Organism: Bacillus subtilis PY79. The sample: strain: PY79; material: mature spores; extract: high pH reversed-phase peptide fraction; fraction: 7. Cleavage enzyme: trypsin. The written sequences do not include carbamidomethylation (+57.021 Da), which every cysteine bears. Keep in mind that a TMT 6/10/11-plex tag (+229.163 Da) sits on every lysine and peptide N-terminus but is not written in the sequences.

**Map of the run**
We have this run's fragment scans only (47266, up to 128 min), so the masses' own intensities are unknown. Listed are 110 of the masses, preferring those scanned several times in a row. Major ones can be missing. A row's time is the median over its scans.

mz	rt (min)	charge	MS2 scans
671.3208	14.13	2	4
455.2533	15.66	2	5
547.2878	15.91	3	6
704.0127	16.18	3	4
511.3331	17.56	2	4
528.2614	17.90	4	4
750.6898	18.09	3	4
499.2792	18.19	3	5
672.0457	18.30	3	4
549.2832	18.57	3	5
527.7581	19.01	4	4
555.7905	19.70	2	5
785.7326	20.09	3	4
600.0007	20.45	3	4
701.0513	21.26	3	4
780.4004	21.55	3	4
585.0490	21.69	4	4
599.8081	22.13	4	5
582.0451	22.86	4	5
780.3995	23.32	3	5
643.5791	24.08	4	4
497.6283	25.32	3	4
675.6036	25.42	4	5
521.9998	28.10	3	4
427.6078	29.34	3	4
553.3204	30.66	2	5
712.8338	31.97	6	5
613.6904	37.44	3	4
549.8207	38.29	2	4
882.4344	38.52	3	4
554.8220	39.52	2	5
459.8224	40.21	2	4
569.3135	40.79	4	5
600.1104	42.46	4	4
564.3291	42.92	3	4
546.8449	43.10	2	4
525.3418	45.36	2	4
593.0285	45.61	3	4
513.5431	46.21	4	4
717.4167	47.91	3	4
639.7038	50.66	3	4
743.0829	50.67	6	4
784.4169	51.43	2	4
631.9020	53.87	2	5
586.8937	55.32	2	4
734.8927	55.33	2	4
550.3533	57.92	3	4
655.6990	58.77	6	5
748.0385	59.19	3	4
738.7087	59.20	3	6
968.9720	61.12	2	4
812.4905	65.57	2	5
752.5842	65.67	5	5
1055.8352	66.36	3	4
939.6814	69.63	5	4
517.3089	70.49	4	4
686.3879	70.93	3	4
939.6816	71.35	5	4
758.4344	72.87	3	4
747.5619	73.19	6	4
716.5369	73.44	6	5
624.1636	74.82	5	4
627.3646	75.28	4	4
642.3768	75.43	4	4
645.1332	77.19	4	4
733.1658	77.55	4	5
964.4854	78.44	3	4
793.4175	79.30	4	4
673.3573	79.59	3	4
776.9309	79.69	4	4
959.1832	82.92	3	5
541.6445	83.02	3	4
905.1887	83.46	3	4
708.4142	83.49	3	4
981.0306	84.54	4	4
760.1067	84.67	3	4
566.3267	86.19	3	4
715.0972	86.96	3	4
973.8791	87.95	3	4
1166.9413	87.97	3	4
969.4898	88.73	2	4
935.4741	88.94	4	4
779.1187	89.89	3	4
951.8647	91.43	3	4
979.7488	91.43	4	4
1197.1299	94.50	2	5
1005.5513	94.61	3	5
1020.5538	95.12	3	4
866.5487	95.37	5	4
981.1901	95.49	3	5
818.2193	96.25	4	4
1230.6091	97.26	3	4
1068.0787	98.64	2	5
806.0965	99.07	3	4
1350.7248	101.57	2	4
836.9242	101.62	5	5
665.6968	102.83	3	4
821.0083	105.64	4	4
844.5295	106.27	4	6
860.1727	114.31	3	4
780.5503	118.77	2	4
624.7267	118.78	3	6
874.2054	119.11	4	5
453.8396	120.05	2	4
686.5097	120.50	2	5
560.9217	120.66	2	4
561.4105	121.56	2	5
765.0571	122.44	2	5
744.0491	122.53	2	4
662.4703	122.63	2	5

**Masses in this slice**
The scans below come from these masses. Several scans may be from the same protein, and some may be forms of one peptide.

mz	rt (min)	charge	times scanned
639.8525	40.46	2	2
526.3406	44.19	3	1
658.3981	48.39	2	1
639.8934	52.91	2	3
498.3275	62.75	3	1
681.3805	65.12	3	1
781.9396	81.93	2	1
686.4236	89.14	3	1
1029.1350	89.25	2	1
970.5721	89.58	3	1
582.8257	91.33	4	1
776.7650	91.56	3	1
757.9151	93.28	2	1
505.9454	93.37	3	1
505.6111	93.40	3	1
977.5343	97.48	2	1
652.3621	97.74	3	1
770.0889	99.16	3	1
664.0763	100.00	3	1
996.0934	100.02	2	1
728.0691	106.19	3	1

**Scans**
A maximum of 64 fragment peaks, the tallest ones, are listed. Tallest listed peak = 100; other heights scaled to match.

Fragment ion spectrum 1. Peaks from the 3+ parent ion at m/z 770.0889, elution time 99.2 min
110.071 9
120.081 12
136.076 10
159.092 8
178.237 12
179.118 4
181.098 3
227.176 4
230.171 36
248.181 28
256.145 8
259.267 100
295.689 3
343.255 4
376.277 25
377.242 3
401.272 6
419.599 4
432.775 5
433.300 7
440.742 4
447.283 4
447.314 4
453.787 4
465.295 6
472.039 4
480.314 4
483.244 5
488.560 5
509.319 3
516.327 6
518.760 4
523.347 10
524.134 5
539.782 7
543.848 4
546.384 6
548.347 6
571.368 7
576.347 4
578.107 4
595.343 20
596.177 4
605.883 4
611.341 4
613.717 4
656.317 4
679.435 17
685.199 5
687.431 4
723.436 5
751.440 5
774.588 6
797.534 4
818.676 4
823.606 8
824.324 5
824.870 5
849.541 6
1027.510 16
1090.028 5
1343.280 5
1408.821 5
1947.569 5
Rank 1: no confident match

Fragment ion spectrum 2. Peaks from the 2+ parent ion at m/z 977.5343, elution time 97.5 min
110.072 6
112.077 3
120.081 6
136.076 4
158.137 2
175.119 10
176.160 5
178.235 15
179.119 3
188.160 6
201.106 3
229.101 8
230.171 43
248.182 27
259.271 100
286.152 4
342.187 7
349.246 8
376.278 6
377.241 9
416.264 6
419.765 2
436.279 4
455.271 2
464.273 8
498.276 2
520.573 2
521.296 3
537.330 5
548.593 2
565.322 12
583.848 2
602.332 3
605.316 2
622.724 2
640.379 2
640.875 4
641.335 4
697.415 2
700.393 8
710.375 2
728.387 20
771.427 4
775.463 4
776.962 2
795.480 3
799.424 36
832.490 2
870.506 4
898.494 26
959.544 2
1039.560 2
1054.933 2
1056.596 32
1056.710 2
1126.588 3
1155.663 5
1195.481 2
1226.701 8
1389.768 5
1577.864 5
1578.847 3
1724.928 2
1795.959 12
Rank 1: FSTYAVPMIIGEIQR - 0.99
Labelled peaks:
  230.171 whole tag
  799.424 b5
  1056.596 y9
  898.494 b6
  728.387 b4
  565.322 b3
  175.119 y1
  377.241 b1
  1226.701 y11
  349.246 a1
  700.393 a4
  229.101 internal PM
  464.273 b2
  342.187 internal PMI
  416.264 y3
  120.081 imm F
  537.330 a3
  1389.768 y12
  1155.663 y10
  641.335 internal PMIIGE
  436.279 a2
  136.076 imm Y
  286.152 y2-NH3
  771.427 a5
  1126.588 b8
  201.106 internal PM-CO
  602.332 y5
  959.544 y8
  455.271 internal PMII
  710.375 b4-H2O
  1039.560 y9-NH3

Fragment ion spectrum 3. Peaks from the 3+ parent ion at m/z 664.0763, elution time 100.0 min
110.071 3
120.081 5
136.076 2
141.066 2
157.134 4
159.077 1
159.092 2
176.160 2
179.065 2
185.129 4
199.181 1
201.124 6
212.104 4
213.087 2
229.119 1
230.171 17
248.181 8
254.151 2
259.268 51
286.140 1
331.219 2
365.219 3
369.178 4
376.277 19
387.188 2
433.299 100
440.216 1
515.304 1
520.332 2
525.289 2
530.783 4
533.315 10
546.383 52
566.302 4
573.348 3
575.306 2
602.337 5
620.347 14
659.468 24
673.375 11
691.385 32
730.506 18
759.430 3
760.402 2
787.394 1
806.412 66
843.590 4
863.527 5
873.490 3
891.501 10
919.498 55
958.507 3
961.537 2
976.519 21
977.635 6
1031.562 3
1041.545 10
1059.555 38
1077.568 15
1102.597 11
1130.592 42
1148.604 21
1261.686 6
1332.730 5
Rank 1: TTTSANLGTALAILGK - 0.90
Labelled peaks:
  433.299 y2
  546.383 y3
  1130.592 b10-NH3
  1059.555 b9-NH3
  691.385 b5
  659.468 y4
  376.277 y1
  730.506 y5
  230.171 whole tag
  620.347 b4
  673.375 b5-H2O
  533.315 b3
  602.337 b4-H2O
  843.590 y6
  157.134 internal AL-CO
  185.129 internal AL
  958.507 b8-NH3
  331.219 b1
  141.066 internal SA-H2O
  159.077 internal SA
  515.304 b3-H2O

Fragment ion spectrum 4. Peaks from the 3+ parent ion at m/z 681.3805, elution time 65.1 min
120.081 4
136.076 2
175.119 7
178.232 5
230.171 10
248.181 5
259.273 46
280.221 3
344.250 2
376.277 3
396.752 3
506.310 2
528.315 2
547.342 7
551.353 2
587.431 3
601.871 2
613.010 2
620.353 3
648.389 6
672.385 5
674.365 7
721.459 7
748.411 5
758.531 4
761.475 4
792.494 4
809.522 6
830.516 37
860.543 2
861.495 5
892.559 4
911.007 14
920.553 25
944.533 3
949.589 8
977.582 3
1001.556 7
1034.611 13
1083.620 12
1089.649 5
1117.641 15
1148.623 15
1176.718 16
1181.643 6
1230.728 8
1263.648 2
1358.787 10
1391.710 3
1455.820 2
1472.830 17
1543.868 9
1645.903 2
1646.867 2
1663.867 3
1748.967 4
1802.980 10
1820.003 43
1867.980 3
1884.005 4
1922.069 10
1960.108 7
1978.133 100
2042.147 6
Rank 1: KQDFGM(ox)IQNAFIR - 0.99
Labelled peaks:
  830.516 b3
  1472.830 b9-CH4SO
  1148.623 y10-CH4SO
  1117.641 b6-CH4SO
  1034.611 b5
  1358.787 b8-CH4SO
  230.171 whole tag
  1543.868 b10-CH4SO
  949.589 a4
  1230.728 b7-CH4SO
  175.119 y1
  1001.556 y9-CH4SO
  1181.643 b6
  748.411 y6
  861.495 y7
  120.081 imm F
  977.582 b4
  1391.710 y12-CH4SO
  587.431 b1
  620.353 y5
  944.533 y8-CH4SO
  506.310 y4
  1263.648 y11-CH4SO

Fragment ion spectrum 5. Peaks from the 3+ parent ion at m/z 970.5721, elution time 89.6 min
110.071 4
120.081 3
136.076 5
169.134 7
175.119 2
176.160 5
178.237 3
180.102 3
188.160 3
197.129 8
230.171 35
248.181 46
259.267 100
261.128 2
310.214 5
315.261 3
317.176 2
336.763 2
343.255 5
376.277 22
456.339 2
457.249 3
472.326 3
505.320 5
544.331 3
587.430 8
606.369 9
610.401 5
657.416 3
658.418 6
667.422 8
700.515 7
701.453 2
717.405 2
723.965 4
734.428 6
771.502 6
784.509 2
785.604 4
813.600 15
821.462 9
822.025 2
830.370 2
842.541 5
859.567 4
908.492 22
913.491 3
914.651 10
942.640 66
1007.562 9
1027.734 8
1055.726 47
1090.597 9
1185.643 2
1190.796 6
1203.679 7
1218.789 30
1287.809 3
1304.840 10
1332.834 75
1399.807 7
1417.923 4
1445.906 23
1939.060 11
Rank 1: KIIEIYNLPVIM(ox)VSSQTEK with an M+1 precursor - 0.98
Labelled peaks:
  1332.834 b7
  942.640 b4
  1055.726 b5
  230.171 whole tag
  1218.789 b6
  1445.906 b8
  376.277 y1
  908.492 y6
  813.600 b3
  914.651 a4
  1304.840 a7
  606.369 y3
  1007.562 y7
  1090.597 y8-CH4SO
  821.462 y5
  1027.734 a5
  197.129 internal PV
  587.430 b1
  1203.679 y9-CH4SO
  700.515 b2
  169.134 internal PV-CO
  1399.807 y11-CH4SO
  1190.796 a6
  734.428 y4
  505.320 y2
  310.214 internal LPV
  136.076 imm Y
  1417.923 a8
  785.604 a3
  457.249 internal PVIM(ox)
  717.405 y4-NH3
  261.128 internal IM(ox)

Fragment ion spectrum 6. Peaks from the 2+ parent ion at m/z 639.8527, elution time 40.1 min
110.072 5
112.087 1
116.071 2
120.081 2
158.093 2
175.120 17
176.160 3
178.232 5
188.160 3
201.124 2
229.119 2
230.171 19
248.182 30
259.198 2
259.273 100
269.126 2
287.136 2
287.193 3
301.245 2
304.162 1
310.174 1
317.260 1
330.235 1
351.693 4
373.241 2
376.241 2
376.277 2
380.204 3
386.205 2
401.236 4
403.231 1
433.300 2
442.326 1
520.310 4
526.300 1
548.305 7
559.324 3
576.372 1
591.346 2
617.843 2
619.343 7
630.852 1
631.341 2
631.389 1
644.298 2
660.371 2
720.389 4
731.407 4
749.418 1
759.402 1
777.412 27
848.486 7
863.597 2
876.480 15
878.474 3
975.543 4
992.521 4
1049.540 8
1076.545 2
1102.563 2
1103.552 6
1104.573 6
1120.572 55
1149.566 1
Rank 1: GNFATGVVER - 0.99
Labelled peaks:
  777.412 b6
  230.171 whole tag
  175.120 y1
  876.480 b7
  848.486 a7
  548.305 b3
  619.343 b4
  520.310 a3
  975.543 b8
  731.407 y7
  992.521 y9
  401.236 b2
  720.389 b5
  287.193 b1
  559.324 y5
  878.474 y8
  259.198 a1
  386.205 y3-NH3
  660.371 y6
  373.241 a2
  120.081 imm F
  591.346 a4
  287.136 y2-NH3
  631.341 precursor-NH3++
  158.093 y1-NH3
  403.231 y3
  749.418 a6
  759.402 b6-H2O
  304.162 y2
  112.087 imm R-NH3
  630.852 precursor-H2O++

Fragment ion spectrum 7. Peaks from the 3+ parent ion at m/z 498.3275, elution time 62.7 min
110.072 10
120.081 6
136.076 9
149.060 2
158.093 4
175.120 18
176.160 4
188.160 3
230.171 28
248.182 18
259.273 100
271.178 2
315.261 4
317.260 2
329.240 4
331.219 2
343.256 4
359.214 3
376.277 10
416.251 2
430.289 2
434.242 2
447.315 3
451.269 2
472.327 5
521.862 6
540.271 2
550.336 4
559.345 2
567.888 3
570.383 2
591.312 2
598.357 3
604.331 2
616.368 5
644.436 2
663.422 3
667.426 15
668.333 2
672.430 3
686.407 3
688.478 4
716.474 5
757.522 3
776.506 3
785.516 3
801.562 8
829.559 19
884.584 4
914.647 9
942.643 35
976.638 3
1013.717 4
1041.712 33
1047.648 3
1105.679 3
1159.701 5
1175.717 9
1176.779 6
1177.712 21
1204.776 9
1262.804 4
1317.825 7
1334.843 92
Rank 1: EKLIVYLR with an M+1 precursor - 0.99
Labelled peaks:
  942.643 b4
  1041.712 b5
  230.171 whole tag
  829.559 b3
  175.120 y1
  914.647 a4
  1204.776 b6
  136.076 imm Y
  801.562 a3
  1176.779 a6
  716.474 b2
  550.336 y4
  688.478 a2
  1013.717 a5
  158.093 y1-NH3
  663.422 y5
  359.214 b1
  776.506 y6
  271.178 y2-NH3
  434.242 y3-NH3
  451.269 y3
  331.219 a1

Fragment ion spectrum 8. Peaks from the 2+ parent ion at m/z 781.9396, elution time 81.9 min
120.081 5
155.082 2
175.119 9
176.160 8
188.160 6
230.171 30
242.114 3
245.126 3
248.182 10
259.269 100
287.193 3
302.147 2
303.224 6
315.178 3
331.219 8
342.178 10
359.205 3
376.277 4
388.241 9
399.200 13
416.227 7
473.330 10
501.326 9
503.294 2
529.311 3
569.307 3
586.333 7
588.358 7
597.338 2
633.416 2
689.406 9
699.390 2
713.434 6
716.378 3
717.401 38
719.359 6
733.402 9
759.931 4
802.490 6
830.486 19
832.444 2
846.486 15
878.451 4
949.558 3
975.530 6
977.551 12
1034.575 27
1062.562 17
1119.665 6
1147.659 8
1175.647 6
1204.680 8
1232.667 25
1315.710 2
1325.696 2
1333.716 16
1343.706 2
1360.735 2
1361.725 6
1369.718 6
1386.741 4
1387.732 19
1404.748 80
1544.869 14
Rank 1: TGLSEIFGLGPSR - 0.99
Labelled peaks:
  717.401 b5
  230.171 whole tag
  1034.575 b8
  1232.667 y12
  830.486 b6
  1062.562 y10
  846.486 y8
  399.200 y4-NH3
  977.551 b7
  342.178 y3-NH3
  473.330 a3
  689.406 a5
  501.326 b3
  733.402 y7
  388.241 b2
  175.119 y1
  331.219 b1
  1204.680 b10
  1147.659 b9
  588.358 b4
  586.333 y6
  416.227 y4
  303.224 a1
  1119.665 a9
  802.490 a6
  1175.647 y11
  975.530 y9
  120.081 imm F
  949.558 a7
  359.205 y3
  716.378 y7-NH3
  245.126 y2-NH3
  569.307 y6-NH3
  529.311 y5
  242.114 internal GPS
  699.390 b5-H2O
  155.082 internal GP

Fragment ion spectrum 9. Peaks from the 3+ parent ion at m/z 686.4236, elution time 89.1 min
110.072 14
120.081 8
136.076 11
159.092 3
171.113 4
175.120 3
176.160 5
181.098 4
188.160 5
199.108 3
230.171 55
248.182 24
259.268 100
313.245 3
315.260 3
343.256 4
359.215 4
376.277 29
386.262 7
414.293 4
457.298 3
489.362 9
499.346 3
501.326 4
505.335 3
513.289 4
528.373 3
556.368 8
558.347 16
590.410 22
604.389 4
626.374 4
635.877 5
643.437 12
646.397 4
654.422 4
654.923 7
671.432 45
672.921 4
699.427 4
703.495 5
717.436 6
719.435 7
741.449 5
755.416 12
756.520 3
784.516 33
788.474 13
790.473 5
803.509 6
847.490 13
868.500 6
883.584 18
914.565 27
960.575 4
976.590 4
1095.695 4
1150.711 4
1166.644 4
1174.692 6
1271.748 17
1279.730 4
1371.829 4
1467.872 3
Rank 1: ALSGLIVPTEGSITIK - 0.99
Labelled peaks:
  230.171 whole tag
  671.432 b5
  784.516 b6
  376.277 y1
  590.410 y3
  883.584 b7
  558.347 b4
  643.437 a5
  489.362 y2
  1174.692 y9
  703.495 y4
  414.293 b2
  501.326 b3
  976.590 y7
  756.520 a6
  1467.872 b13

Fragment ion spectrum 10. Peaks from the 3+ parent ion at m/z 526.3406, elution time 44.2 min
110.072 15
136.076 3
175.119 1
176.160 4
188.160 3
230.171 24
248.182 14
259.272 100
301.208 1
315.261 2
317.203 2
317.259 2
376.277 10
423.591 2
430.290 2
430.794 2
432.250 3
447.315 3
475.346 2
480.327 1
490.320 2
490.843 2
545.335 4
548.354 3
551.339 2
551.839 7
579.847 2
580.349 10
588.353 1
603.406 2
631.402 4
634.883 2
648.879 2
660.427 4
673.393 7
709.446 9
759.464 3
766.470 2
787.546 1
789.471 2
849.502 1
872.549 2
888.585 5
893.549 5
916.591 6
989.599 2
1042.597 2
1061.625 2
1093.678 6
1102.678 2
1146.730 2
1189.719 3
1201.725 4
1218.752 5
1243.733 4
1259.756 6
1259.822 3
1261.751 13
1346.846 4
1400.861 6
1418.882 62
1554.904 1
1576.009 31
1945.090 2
Rank 1: SLKELGNK with an M+1 precursor - 0.90
Labelled peaks:
  1576.009 precursor
  230.171 whole tag
  376.277 y1
  916.591 b4
  660.427 y4
  1259.822 y7
  789.471 y5
  317.203 b1
  490.320 y2
  1146.730 y6
  430.290 b2
  787.546 b3

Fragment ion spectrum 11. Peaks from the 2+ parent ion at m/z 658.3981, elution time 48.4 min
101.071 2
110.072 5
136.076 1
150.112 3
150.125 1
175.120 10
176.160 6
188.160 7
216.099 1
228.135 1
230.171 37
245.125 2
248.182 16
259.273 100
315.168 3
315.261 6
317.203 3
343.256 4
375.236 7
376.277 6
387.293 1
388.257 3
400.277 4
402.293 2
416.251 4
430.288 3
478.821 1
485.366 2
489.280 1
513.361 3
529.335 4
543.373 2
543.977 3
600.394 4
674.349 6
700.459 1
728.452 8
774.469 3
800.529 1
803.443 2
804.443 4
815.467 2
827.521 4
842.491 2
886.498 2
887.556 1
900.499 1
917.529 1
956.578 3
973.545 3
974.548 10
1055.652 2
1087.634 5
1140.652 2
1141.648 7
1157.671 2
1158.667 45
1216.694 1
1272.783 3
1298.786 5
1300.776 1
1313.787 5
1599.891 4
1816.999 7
Rank 1: LGISQVQVSR - 0.90
Labelled peaks:
  230.171 whole tag
  175.120 y1
  728.452 b5
  315.261 a1
  600.394 b4
  400.277 b2
  827.521 b6
  343.256 b1
  513.361 b3
  973.545 y9
  803.443 y7
  101.071 imm Q
  485.366 a3
  245.125 y2-NH3
  700.459 a5
  489.280 y4

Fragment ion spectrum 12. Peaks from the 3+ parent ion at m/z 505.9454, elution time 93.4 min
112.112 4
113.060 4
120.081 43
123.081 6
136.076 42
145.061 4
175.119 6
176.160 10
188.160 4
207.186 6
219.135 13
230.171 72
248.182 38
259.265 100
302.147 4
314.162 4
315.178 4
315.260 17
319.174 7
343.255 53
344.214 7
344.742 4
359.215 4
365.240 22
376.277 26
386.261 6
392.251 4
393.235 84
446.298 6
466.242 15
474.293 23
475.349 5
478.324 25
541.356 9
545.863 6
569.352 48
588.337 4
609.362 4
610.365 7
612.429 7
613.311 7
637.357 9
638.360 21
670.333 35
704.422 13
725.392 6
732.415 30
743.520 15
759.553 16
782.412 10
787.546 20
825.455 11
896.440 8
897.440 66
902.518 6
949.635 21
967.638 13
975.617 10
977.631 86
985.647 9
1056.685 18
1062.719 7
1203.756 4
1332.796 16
Rank 1: LPEYLGFFSGR with an M+1 precursor - 0.99
Labelled peaks:
  230.171 whole tag
  343.255 b1
  569.352 b3
  120.081 imm F
  136.076 imm Y
  670.333 y6
  732.415 b4
  315.260 a1
  466.242 y4
  704.422 a4
  541.356 a3
  319.174 y3
  613.311 y5
  175.119 y1
  902.518 b6
  302.147 y3-NH3

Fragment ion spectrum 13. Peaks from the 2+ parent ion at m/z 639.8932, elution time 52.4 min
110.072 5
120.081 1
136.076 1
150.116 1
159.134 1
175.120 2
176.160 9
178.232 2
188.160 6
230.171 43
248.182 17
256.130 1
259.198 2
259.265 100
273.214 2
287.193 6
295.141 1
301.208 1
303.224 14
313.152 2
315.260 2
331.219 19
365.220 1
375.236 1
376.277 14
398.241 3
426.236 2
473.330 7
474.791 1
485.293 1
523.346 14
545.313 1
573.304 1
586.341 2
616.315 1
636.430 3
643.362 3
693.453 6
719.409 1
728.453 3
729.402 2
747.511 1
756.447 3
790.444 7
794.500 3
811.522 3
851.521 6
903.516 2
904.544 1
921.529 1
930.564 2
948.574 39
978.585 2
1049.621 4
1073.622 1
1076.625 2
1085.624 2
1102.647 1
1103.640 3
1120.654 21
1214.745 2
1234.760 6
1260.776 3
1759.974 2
Rank 1: TPGTGIFK - 0.99
Labelled peaks:
  230.171 whole tag
  948.574 y7
  331.219 b1
  376.277 y1
  523.346 y2
  303.224 a1
  851.521 y6
  693.453 y4
  643.362 b5
  794.500 y5
  756.447 b6
  636.430 y3
  728.453 a6
  930.564 y7-H2O
  426.236 internal PGTGI
  903.516 b7
  313.152 internal PGTG
  586.341 b4
  120.081 imm F
  573.304 internal PGTGIF
  256.130 internal PGT
  474.791 y7++
  485.293 b3

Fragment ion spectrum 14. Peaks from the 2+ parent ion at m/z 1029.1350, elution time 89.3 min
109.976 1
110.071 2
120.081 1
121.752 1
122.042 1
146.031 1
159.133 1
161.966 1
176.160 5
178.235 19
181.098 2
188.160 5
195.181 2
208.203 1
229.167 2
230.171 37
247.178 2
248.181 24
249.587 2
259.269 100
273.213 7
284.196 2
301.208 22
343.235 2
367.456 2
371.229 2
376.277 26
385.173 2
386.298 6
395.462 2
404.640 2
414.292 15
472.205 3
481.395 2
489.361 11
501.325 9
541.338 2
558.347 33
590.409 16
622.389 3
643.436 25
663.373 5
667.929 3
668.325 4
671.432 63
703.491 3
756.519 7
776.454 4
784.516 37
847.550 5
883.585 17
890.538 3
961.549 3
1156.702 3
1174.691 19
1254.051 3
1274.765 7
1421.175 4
The same neutral mass as scan 9, at another charge and at about the same time. Recurring here: that scan's b5, b6, b7, y1, y2, y3, y4 and y9.
Rank 1: ALSGLIVPTEGSITIK - 0.99
Labelled peaks:
  671.432 b5
  230.171 whole tag
  784.516 b6
  558.347 b4
  376.277 y1
  643.436 a5
  301.208 b1
  1174.691 y9
  883.585 b7
  590.409 y3
  414.292 b2
  489.361 y2
  501.325 b3
  756.519 a6
  273.213 a1
  386.298 a2
  847.550 y6
  703.491 y4
  472.205 internal PTEGS
  385.173 internal PTEG
  284.196 internal GLI
  371.229 internal LSGL

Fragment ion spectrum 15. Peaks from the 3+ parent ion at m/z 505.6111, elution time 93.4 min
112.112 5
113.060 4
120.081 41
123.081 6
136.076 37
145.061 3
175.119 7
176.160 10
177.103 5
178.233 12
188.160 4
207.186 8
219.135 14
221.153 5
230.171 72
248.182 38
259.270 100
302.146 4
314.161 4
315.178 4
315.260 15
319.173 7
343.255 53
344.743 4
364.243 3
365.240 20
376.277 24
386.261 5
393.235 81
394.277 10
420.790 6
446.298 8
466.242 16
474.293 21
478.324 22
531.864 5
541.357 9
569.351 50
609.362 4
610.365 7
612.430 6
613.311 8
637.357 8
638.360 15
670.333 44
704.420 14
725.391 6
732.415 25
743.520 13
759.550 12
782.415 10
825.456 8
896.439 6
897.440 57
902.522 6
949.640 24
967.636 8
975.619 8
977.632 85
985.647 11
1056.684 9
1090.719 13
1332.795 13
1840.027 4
Rank 1: LPEYLGFFSGR - 0.99
Labelled peaks:
  230.171 whole tag
  343.255 b1
  569.351 b3
  670.333 y6
  120.081 imm F
  136.076 imm Y
  732.415 b4
  466.242 y4
  315.260 a1
  704.420 a4
  541.357 a3
  613.311 y5
  319.173 y3
  175.119 y1
  902.522 b6
  302.146 y3-NH3

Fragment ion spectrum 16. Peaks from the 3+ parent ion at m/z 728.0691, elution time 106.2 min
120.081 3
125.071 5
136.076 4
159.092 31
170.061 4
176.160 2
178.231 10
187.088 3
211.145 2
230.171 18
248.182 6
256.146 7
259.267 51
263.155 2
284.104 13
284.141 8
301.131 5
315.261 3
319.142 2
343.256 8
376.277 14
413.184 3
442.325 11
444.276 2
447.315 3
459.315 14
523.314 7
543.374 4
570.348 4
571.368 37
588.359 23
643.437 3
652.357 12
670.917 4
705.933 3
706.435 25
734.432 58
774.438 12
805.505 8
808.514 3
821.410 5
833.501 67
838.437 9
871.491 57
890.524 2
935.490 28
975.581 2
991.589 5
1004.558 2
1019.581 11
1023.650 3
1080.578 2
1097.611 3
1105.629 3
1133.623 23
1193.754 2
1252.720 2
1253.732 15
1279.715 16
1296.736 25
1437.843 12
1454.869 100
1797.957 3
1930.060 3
Rank 1: LVEYVWNIPWEM(ox)K with an M+1 precursor - 0.99
Labelled peaks:
  833.501 b5
  734.432 b4
  871.491 y5-CH4SO
  571.368 b3
  159.092 imm W
  935.490 y5
  706.435 a4
  1133.623 b7
  588.359 y3-CH4SO
  230.171 whole tag
  459.315 y2-CH4SO
  376.277 y1
  774.438 y4-CH4SO
  652.357 y3
  1019.581 b6
  442.325 b2
  838.437 y4
  805.505 a5
  343.256 b1
  523.314 y2
  991.589 a6
  821.410 y4-NH3
  136.076 imm Y
  543.374 a3
  315.261 a1
  413.184 internal PWE
  1105.629 a7

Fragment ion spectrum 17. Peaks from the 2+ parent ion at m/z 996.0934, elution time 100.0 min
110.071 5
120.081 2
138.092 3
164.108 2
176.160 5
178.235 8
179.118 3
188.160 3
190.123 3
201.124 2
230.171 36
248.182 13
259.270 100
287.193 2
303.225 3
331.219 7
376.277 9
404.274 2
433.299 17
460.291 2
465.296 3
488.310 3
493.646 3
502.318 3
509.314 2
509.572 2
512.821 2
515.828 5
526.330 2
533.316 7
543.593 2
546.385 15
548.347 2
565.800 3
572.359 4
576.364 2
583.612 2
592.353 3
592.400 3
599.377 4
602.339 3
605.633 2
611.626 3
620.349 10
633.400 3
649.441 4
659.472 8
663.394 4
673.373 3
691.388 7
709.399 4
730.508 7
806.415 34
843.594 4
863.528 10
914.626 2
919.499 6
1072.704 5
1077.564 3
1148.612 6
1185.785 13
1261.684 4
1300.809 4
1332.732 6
Relative to scan 3, this peptide measures about 0.97 Da heavier. The peaks in common include that scan's b4, b5, y1, y2, y3, y4, y5 and y6.
Rank 1: TTTSAN(deam)LGTALAILGK - 0.99
Labelled peaks:
  230.171 whole tag
  806.415 b6
  433.299 y2
  546.385 y3
  1185.785 y10
  620.349 b4
  376.277 y1
  659.472 y4
  691.388 b5
  331.219 b1
  730.508 y5
  533.316 b3
  1148.612 b10
  1332.732 b12
  919.499 b7
  1072.704 y9
  663.394 a5
  1300.809 y11
  843.594 y6
  1261.684 b11
  303.225 a1
  602.339 b4-H2O
  673.373 b5-H2O
  1077.564 b9
  592.353 a4
  404.274 a2
  914.626 y7

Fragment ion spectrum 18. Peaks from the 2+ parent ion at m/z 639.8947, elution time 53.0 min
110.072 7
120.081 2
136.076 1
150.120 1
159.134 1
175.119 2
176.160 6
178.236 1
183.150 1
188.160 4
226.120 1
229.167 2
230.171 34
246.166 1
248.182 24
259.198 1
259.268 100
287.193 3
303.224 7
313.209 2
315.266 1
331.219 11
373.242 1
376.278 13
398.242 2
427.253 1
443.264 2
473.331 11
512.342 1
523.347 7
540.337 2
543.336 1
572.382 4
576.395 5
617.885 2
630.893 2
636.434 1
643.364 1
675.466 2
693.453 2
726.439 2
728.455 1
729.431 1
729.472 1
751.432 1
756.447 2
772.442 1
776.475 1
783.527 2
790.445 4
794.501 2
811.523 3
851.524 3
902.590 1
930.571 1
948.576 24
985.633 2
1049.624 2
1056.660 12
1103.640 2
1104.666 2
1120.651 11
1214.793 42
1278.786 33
Same precursor as scan 13. Shared peaks include scan 13's b6, y1, y2, y3, y4, y5, y6 and y7.
Rank 1: TPGTGIFK - 0.99
Labelled peaks:
  230.171 whole tag
  1278.786 precursor
  948.576 y7
  376.278 y1
  331.219 b1
  303.224 a1
  523.347 y2
  851.524 y6
  756.447 b6
  794.501 y5
  693.453 y4
  120.081 imm F
  630.893 precursor-H2O++
  728.455 a6
  643.364 b5
  636.434 y3
  930.571 y7-H2O

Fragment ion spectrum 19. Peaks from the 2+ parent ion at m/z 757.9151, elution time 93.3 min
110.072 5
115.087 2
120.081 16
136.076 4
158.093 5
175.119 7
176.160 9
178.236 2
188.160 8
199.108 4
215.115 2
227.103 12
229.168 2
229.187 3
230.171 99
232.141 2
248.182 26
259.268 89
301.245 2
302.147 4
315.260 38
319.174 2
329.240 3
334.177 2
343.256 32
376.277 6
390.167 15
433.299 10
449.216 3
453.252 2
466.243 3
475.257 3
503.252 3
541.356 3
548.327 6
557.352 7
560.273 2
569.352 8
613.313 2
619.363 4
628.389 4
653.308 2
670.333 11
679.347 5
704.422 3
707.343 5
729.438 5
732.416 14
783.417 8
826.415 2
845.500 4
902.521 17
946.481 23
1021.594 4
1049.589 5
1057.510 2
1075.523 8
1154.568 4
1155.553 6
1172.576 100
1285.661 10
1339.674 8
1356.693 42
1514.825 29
Same neutral mass as scan 15, in a different charge state and at about the same time. The peaks in common include that scan's b3, b4, b6, y1, y3, y4, y5 and y6.
Rank 1: LPEYLGFFSGR - 0.99
Labelled peaks:
  1172.576 y10
  230.171 whole tag
  315.260 a1
  343.256 b1
  1514.825 precursor
  946.481 y8
  902.521 b6
  120.081 imm F
  390.167 internal PEY
  732.416 b4
  227.103 internal PE
  670.333 y6
  1075.523 y9
  783.417 y7
  569.352 b3
  175.119 y1
  1155.553 y10-NH3
  1049.589 b7
  707.343 internal PEYLGF
  158.093 y1-NH3
  845.500 b5
  199.108 internal PE-CO
  1021.594 a7
  136.076 imm Y
  1154.568 y10-H2O
  302.147 y3-NH3
  466.243 y4
  503.252 internal PEYL
  704.422 a4
  449.216 y4-NH3
  541.356 a3
  319.174 y3
  215.115 y2-NH3
  232.141 y2
  560.273 internal PEYLG
  613.313 y5
  653.308 y6-NH3
  1057.510 y9-H2O
  334.177 internal YLG

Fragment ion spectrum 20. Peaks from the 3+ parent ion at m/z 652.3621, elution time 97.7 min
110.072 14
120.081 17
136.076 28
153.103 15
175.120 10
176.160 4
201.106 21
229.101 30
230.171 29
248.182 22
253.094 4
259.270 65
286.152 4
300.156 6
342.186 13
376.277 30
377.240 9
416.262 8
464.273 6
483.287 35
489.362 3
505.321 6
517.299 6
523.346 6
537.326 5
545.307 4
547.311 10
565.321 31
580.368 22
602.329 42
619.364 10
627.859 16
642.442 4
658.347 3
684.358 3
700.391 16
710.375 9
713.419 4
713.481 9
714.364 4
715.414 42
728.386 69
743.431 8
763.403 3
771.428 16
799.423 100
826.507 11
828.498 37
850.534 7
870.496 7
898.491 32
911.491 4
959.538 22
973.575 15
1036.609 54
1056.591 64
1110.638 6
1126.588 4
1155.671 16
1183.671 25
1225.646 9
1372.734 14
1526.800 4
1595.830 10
Rank 1: FSTYAVPMIIGEIQR with an M+1 precursor - 0.99
Labelled peaks:
  799.423 b5
  728.386 b4
  1056.591 y9
  715.414 y6
  602.329 y5
  828.498 y7
  898.491 b6
  565.321 b3
  229.101 internal PM
  230.171 whole tag
  136.076 imm Y
  959.538 y8
  201.106 internal PM-CO
  120.081 imm F
  700.391 a4
  1155.671 y10
  771.428 a5
  1372.734 y12-NH3
  342.186 internal PMI
  175.120 y1
  547.311 b3-H2O
  710.375 b4-H2O
  377.240 b1
  416.262 y3
  870.496 a6
  464.273 b2
  300.156 internal IGE
  537.326 a3
  286.152 y2-NH3
  545.307 y4
  1126.588 b8

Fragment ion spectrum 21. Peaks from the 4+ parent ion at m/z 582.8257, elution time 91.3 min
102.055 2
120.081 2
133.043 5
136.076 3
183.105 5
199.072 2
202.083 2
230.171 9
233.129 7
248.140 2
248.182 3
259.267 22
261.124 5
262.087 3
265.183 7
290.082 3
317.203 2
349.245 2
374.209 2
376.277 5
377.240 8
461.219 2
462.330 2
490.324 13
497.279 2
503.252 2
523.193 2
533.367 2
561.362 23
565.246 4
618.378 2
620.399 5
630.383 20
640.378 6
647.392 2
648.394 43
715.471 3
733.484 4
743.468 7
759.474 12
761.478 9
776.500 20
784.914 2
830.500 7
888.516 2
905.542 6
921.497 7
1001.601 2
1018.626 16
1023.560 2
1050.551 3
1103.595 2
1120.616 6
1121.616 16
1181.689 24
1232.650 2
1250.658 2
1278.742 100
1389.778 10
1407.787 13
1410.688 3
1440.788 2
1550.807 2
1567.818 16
Rank 1: FLASICEPYLEPFRK - 0.99
Labelled peaks:
  1278.742 y8
  648.394 b4
  1181.689 y7
  561.362 b3
  630.383 b4-H2O
  776.500 y4
  1567.818 y10
  1018.626 y6
  1407.787 y9
  490.324 b2
  759.474 y4-NH3
  1389.778 y9-H2O
  761.478 b5
  230.171 whole tag
  377.240 b1
  743.468 b5-H2O
  233.129 internal PY-CO
  905.542 y5
  133.043 imm C(cam)
  261.124 internal PY
  376.277 y1
  620.399 a4
  733.484 a5
  290.082 internal CE
  136.076 imm Y
  1050.551 b7
  262.087 internal CE-CO
  888.516 y5-NH3
  120.081 imm F
  102.055 imm E
  374.209 internal PYL
  462.330 a2
  503.252 internal EPYL
  349.245 a1
  1001.601 y6-NH3
  533.367 a3

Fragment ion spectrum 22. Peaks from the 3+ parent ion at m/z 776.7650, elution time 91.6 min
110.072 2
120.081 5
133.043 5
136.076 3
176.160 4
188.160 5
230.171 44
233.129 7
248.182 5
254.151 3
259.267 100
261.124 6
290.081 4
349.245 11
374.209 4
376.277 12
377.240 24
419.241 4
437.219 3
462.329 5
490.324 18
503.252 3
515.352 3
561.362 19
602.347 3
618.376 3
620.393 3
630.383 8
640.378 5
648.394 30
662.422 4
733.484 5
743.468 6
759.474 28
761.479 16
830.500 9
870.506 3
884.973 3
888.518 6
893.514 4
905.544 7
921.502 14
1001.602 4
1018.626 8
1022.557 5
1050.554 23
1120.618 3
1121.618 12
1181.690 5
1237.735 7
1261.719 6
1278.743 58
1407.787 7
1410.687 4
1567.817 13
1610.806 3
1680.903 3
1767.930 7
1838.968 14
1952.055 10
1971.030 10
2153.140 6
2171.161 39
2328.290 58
Same neutral mass as scan 21, in a different charge state and at about the same time. Recurring here: that scan's b7, y1, y5, y6, y7, y8, y9 and y10.
Rank 1: FLASICEPYLEPFRK - 0.99
Labelled peaks:
  1278.743 y8
  2328.290 precursor
  230.171 whole tag
  648.394 b4
  759.474 y4-NH3
  377.240 b1
  1050.554 b7
  561.362 b3
  490.324 b2
  761.479 b5
  921.502 b6
  1838.968 y13
  1567.817 y10
  376.277 y1
  349.245 a1
  1952.055 y14
  1018.626 y6
  630.383 b4-H2O
  905.544 y5
  1407.787 y9
  1767.930 y12
  233.129 internal PY-CO
  743.468 b5-H2O
  1261.719 y8-NH3
  261.124 internal PY
  888.518 y5-NH3
  1181.690 y7
  1022.557 a7
  120.081 imm F
  733.484 a5
  133.043 imm C(cam)
  462.329 a2
  290.081 internal CE
  662.422 y3-NH3
  893.514 a6
  1001.602 y6-NH3
  374.209 internal PYL
  515.352 y2-NH3
  1680.903 y11
  136.076 imm Y
  503.252 internal EPYL

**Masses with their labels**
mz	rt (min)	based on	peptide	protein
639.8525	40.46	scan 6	GNFATGVVER	yqhY
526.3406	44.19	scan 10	SLKELGNK with an M+1 precursor	sigF
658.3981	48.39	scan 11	LGISQVQVSR	sigF
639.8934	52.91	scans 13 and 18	TPGTGIFK	asnO
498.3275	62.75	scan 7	EKLIVYLR with an M+1 precursor	sigF
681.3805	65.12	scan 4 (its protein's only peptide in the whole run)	KQDFGM(ox)IQNAFIR	yceC (rests on one peptide)
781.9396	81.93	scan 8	TGLSEIFGLGPSR	asnO
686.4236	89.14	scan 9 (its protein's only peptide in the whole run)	ALSGLIVPTEGSITIK	yybJ (rests on one peptide)
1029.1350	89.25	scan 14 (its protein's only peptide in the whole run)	ALSGLIVPTEGSITIK	yybJ (rests on one peptide)
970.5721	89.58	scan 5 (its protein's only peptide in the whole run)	KIIEIYNLPVIM(ox)VSSQTEK with an M+1 precursor	cheB (rests on one peptide)
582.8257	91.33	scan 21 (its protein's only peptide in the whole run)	FLASICEPYLEPFRK	ylmG (rests on one peptide)
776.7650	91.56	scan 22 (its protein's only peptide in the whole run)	FLASICEPYLEPFRK	ylmG (rests on one peptide)
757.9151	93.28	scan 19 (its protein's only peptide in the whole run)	LPEYLGFFSGR	nagP (rests on one peptide)
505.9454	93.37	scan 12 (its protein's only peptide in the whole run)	LPEYLGFFSGR with an M+1 precursor	nagP (rests on one peptide)
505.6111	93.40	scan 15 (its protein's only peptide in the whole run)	LPEYLGFFSGR	nagP (rests on one peptide)
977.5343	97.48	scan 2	FSTYAVPMIIGEIQR	sigF
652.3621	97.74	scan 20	FSTYAVPMIIGEIQR with an M+1 precursor	sigF
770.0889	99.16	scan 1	unassigned	-
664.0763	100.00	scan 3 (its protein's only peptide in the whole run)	TTTSANLGTALAILGK	minD (rests on one peptide)
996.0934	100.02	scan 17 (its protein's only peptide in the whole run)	TTTSAN(deam)LGTALAILGK	minD (rests on one peptide)
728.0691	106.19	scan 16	LVEYVWNIPWEM(ox)K with an M+1 precursor	asnO

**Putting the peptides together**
- Scans 2, 7, 10, 11 and 20: 4 peptides of RNA polymerase sigma-F factor (sigF, P07860). These scans cover residues 85-99, 112-119, 207-214 and 228-237 of its 255 residues.
- Scans 8, 13, 16 and 18: 3 peptides of Asparagine synthetase [glutamine-hydrolyzing] 3 (asnO, O05272). These scans cover residues 180-200 and 490-502 of its 614 residues.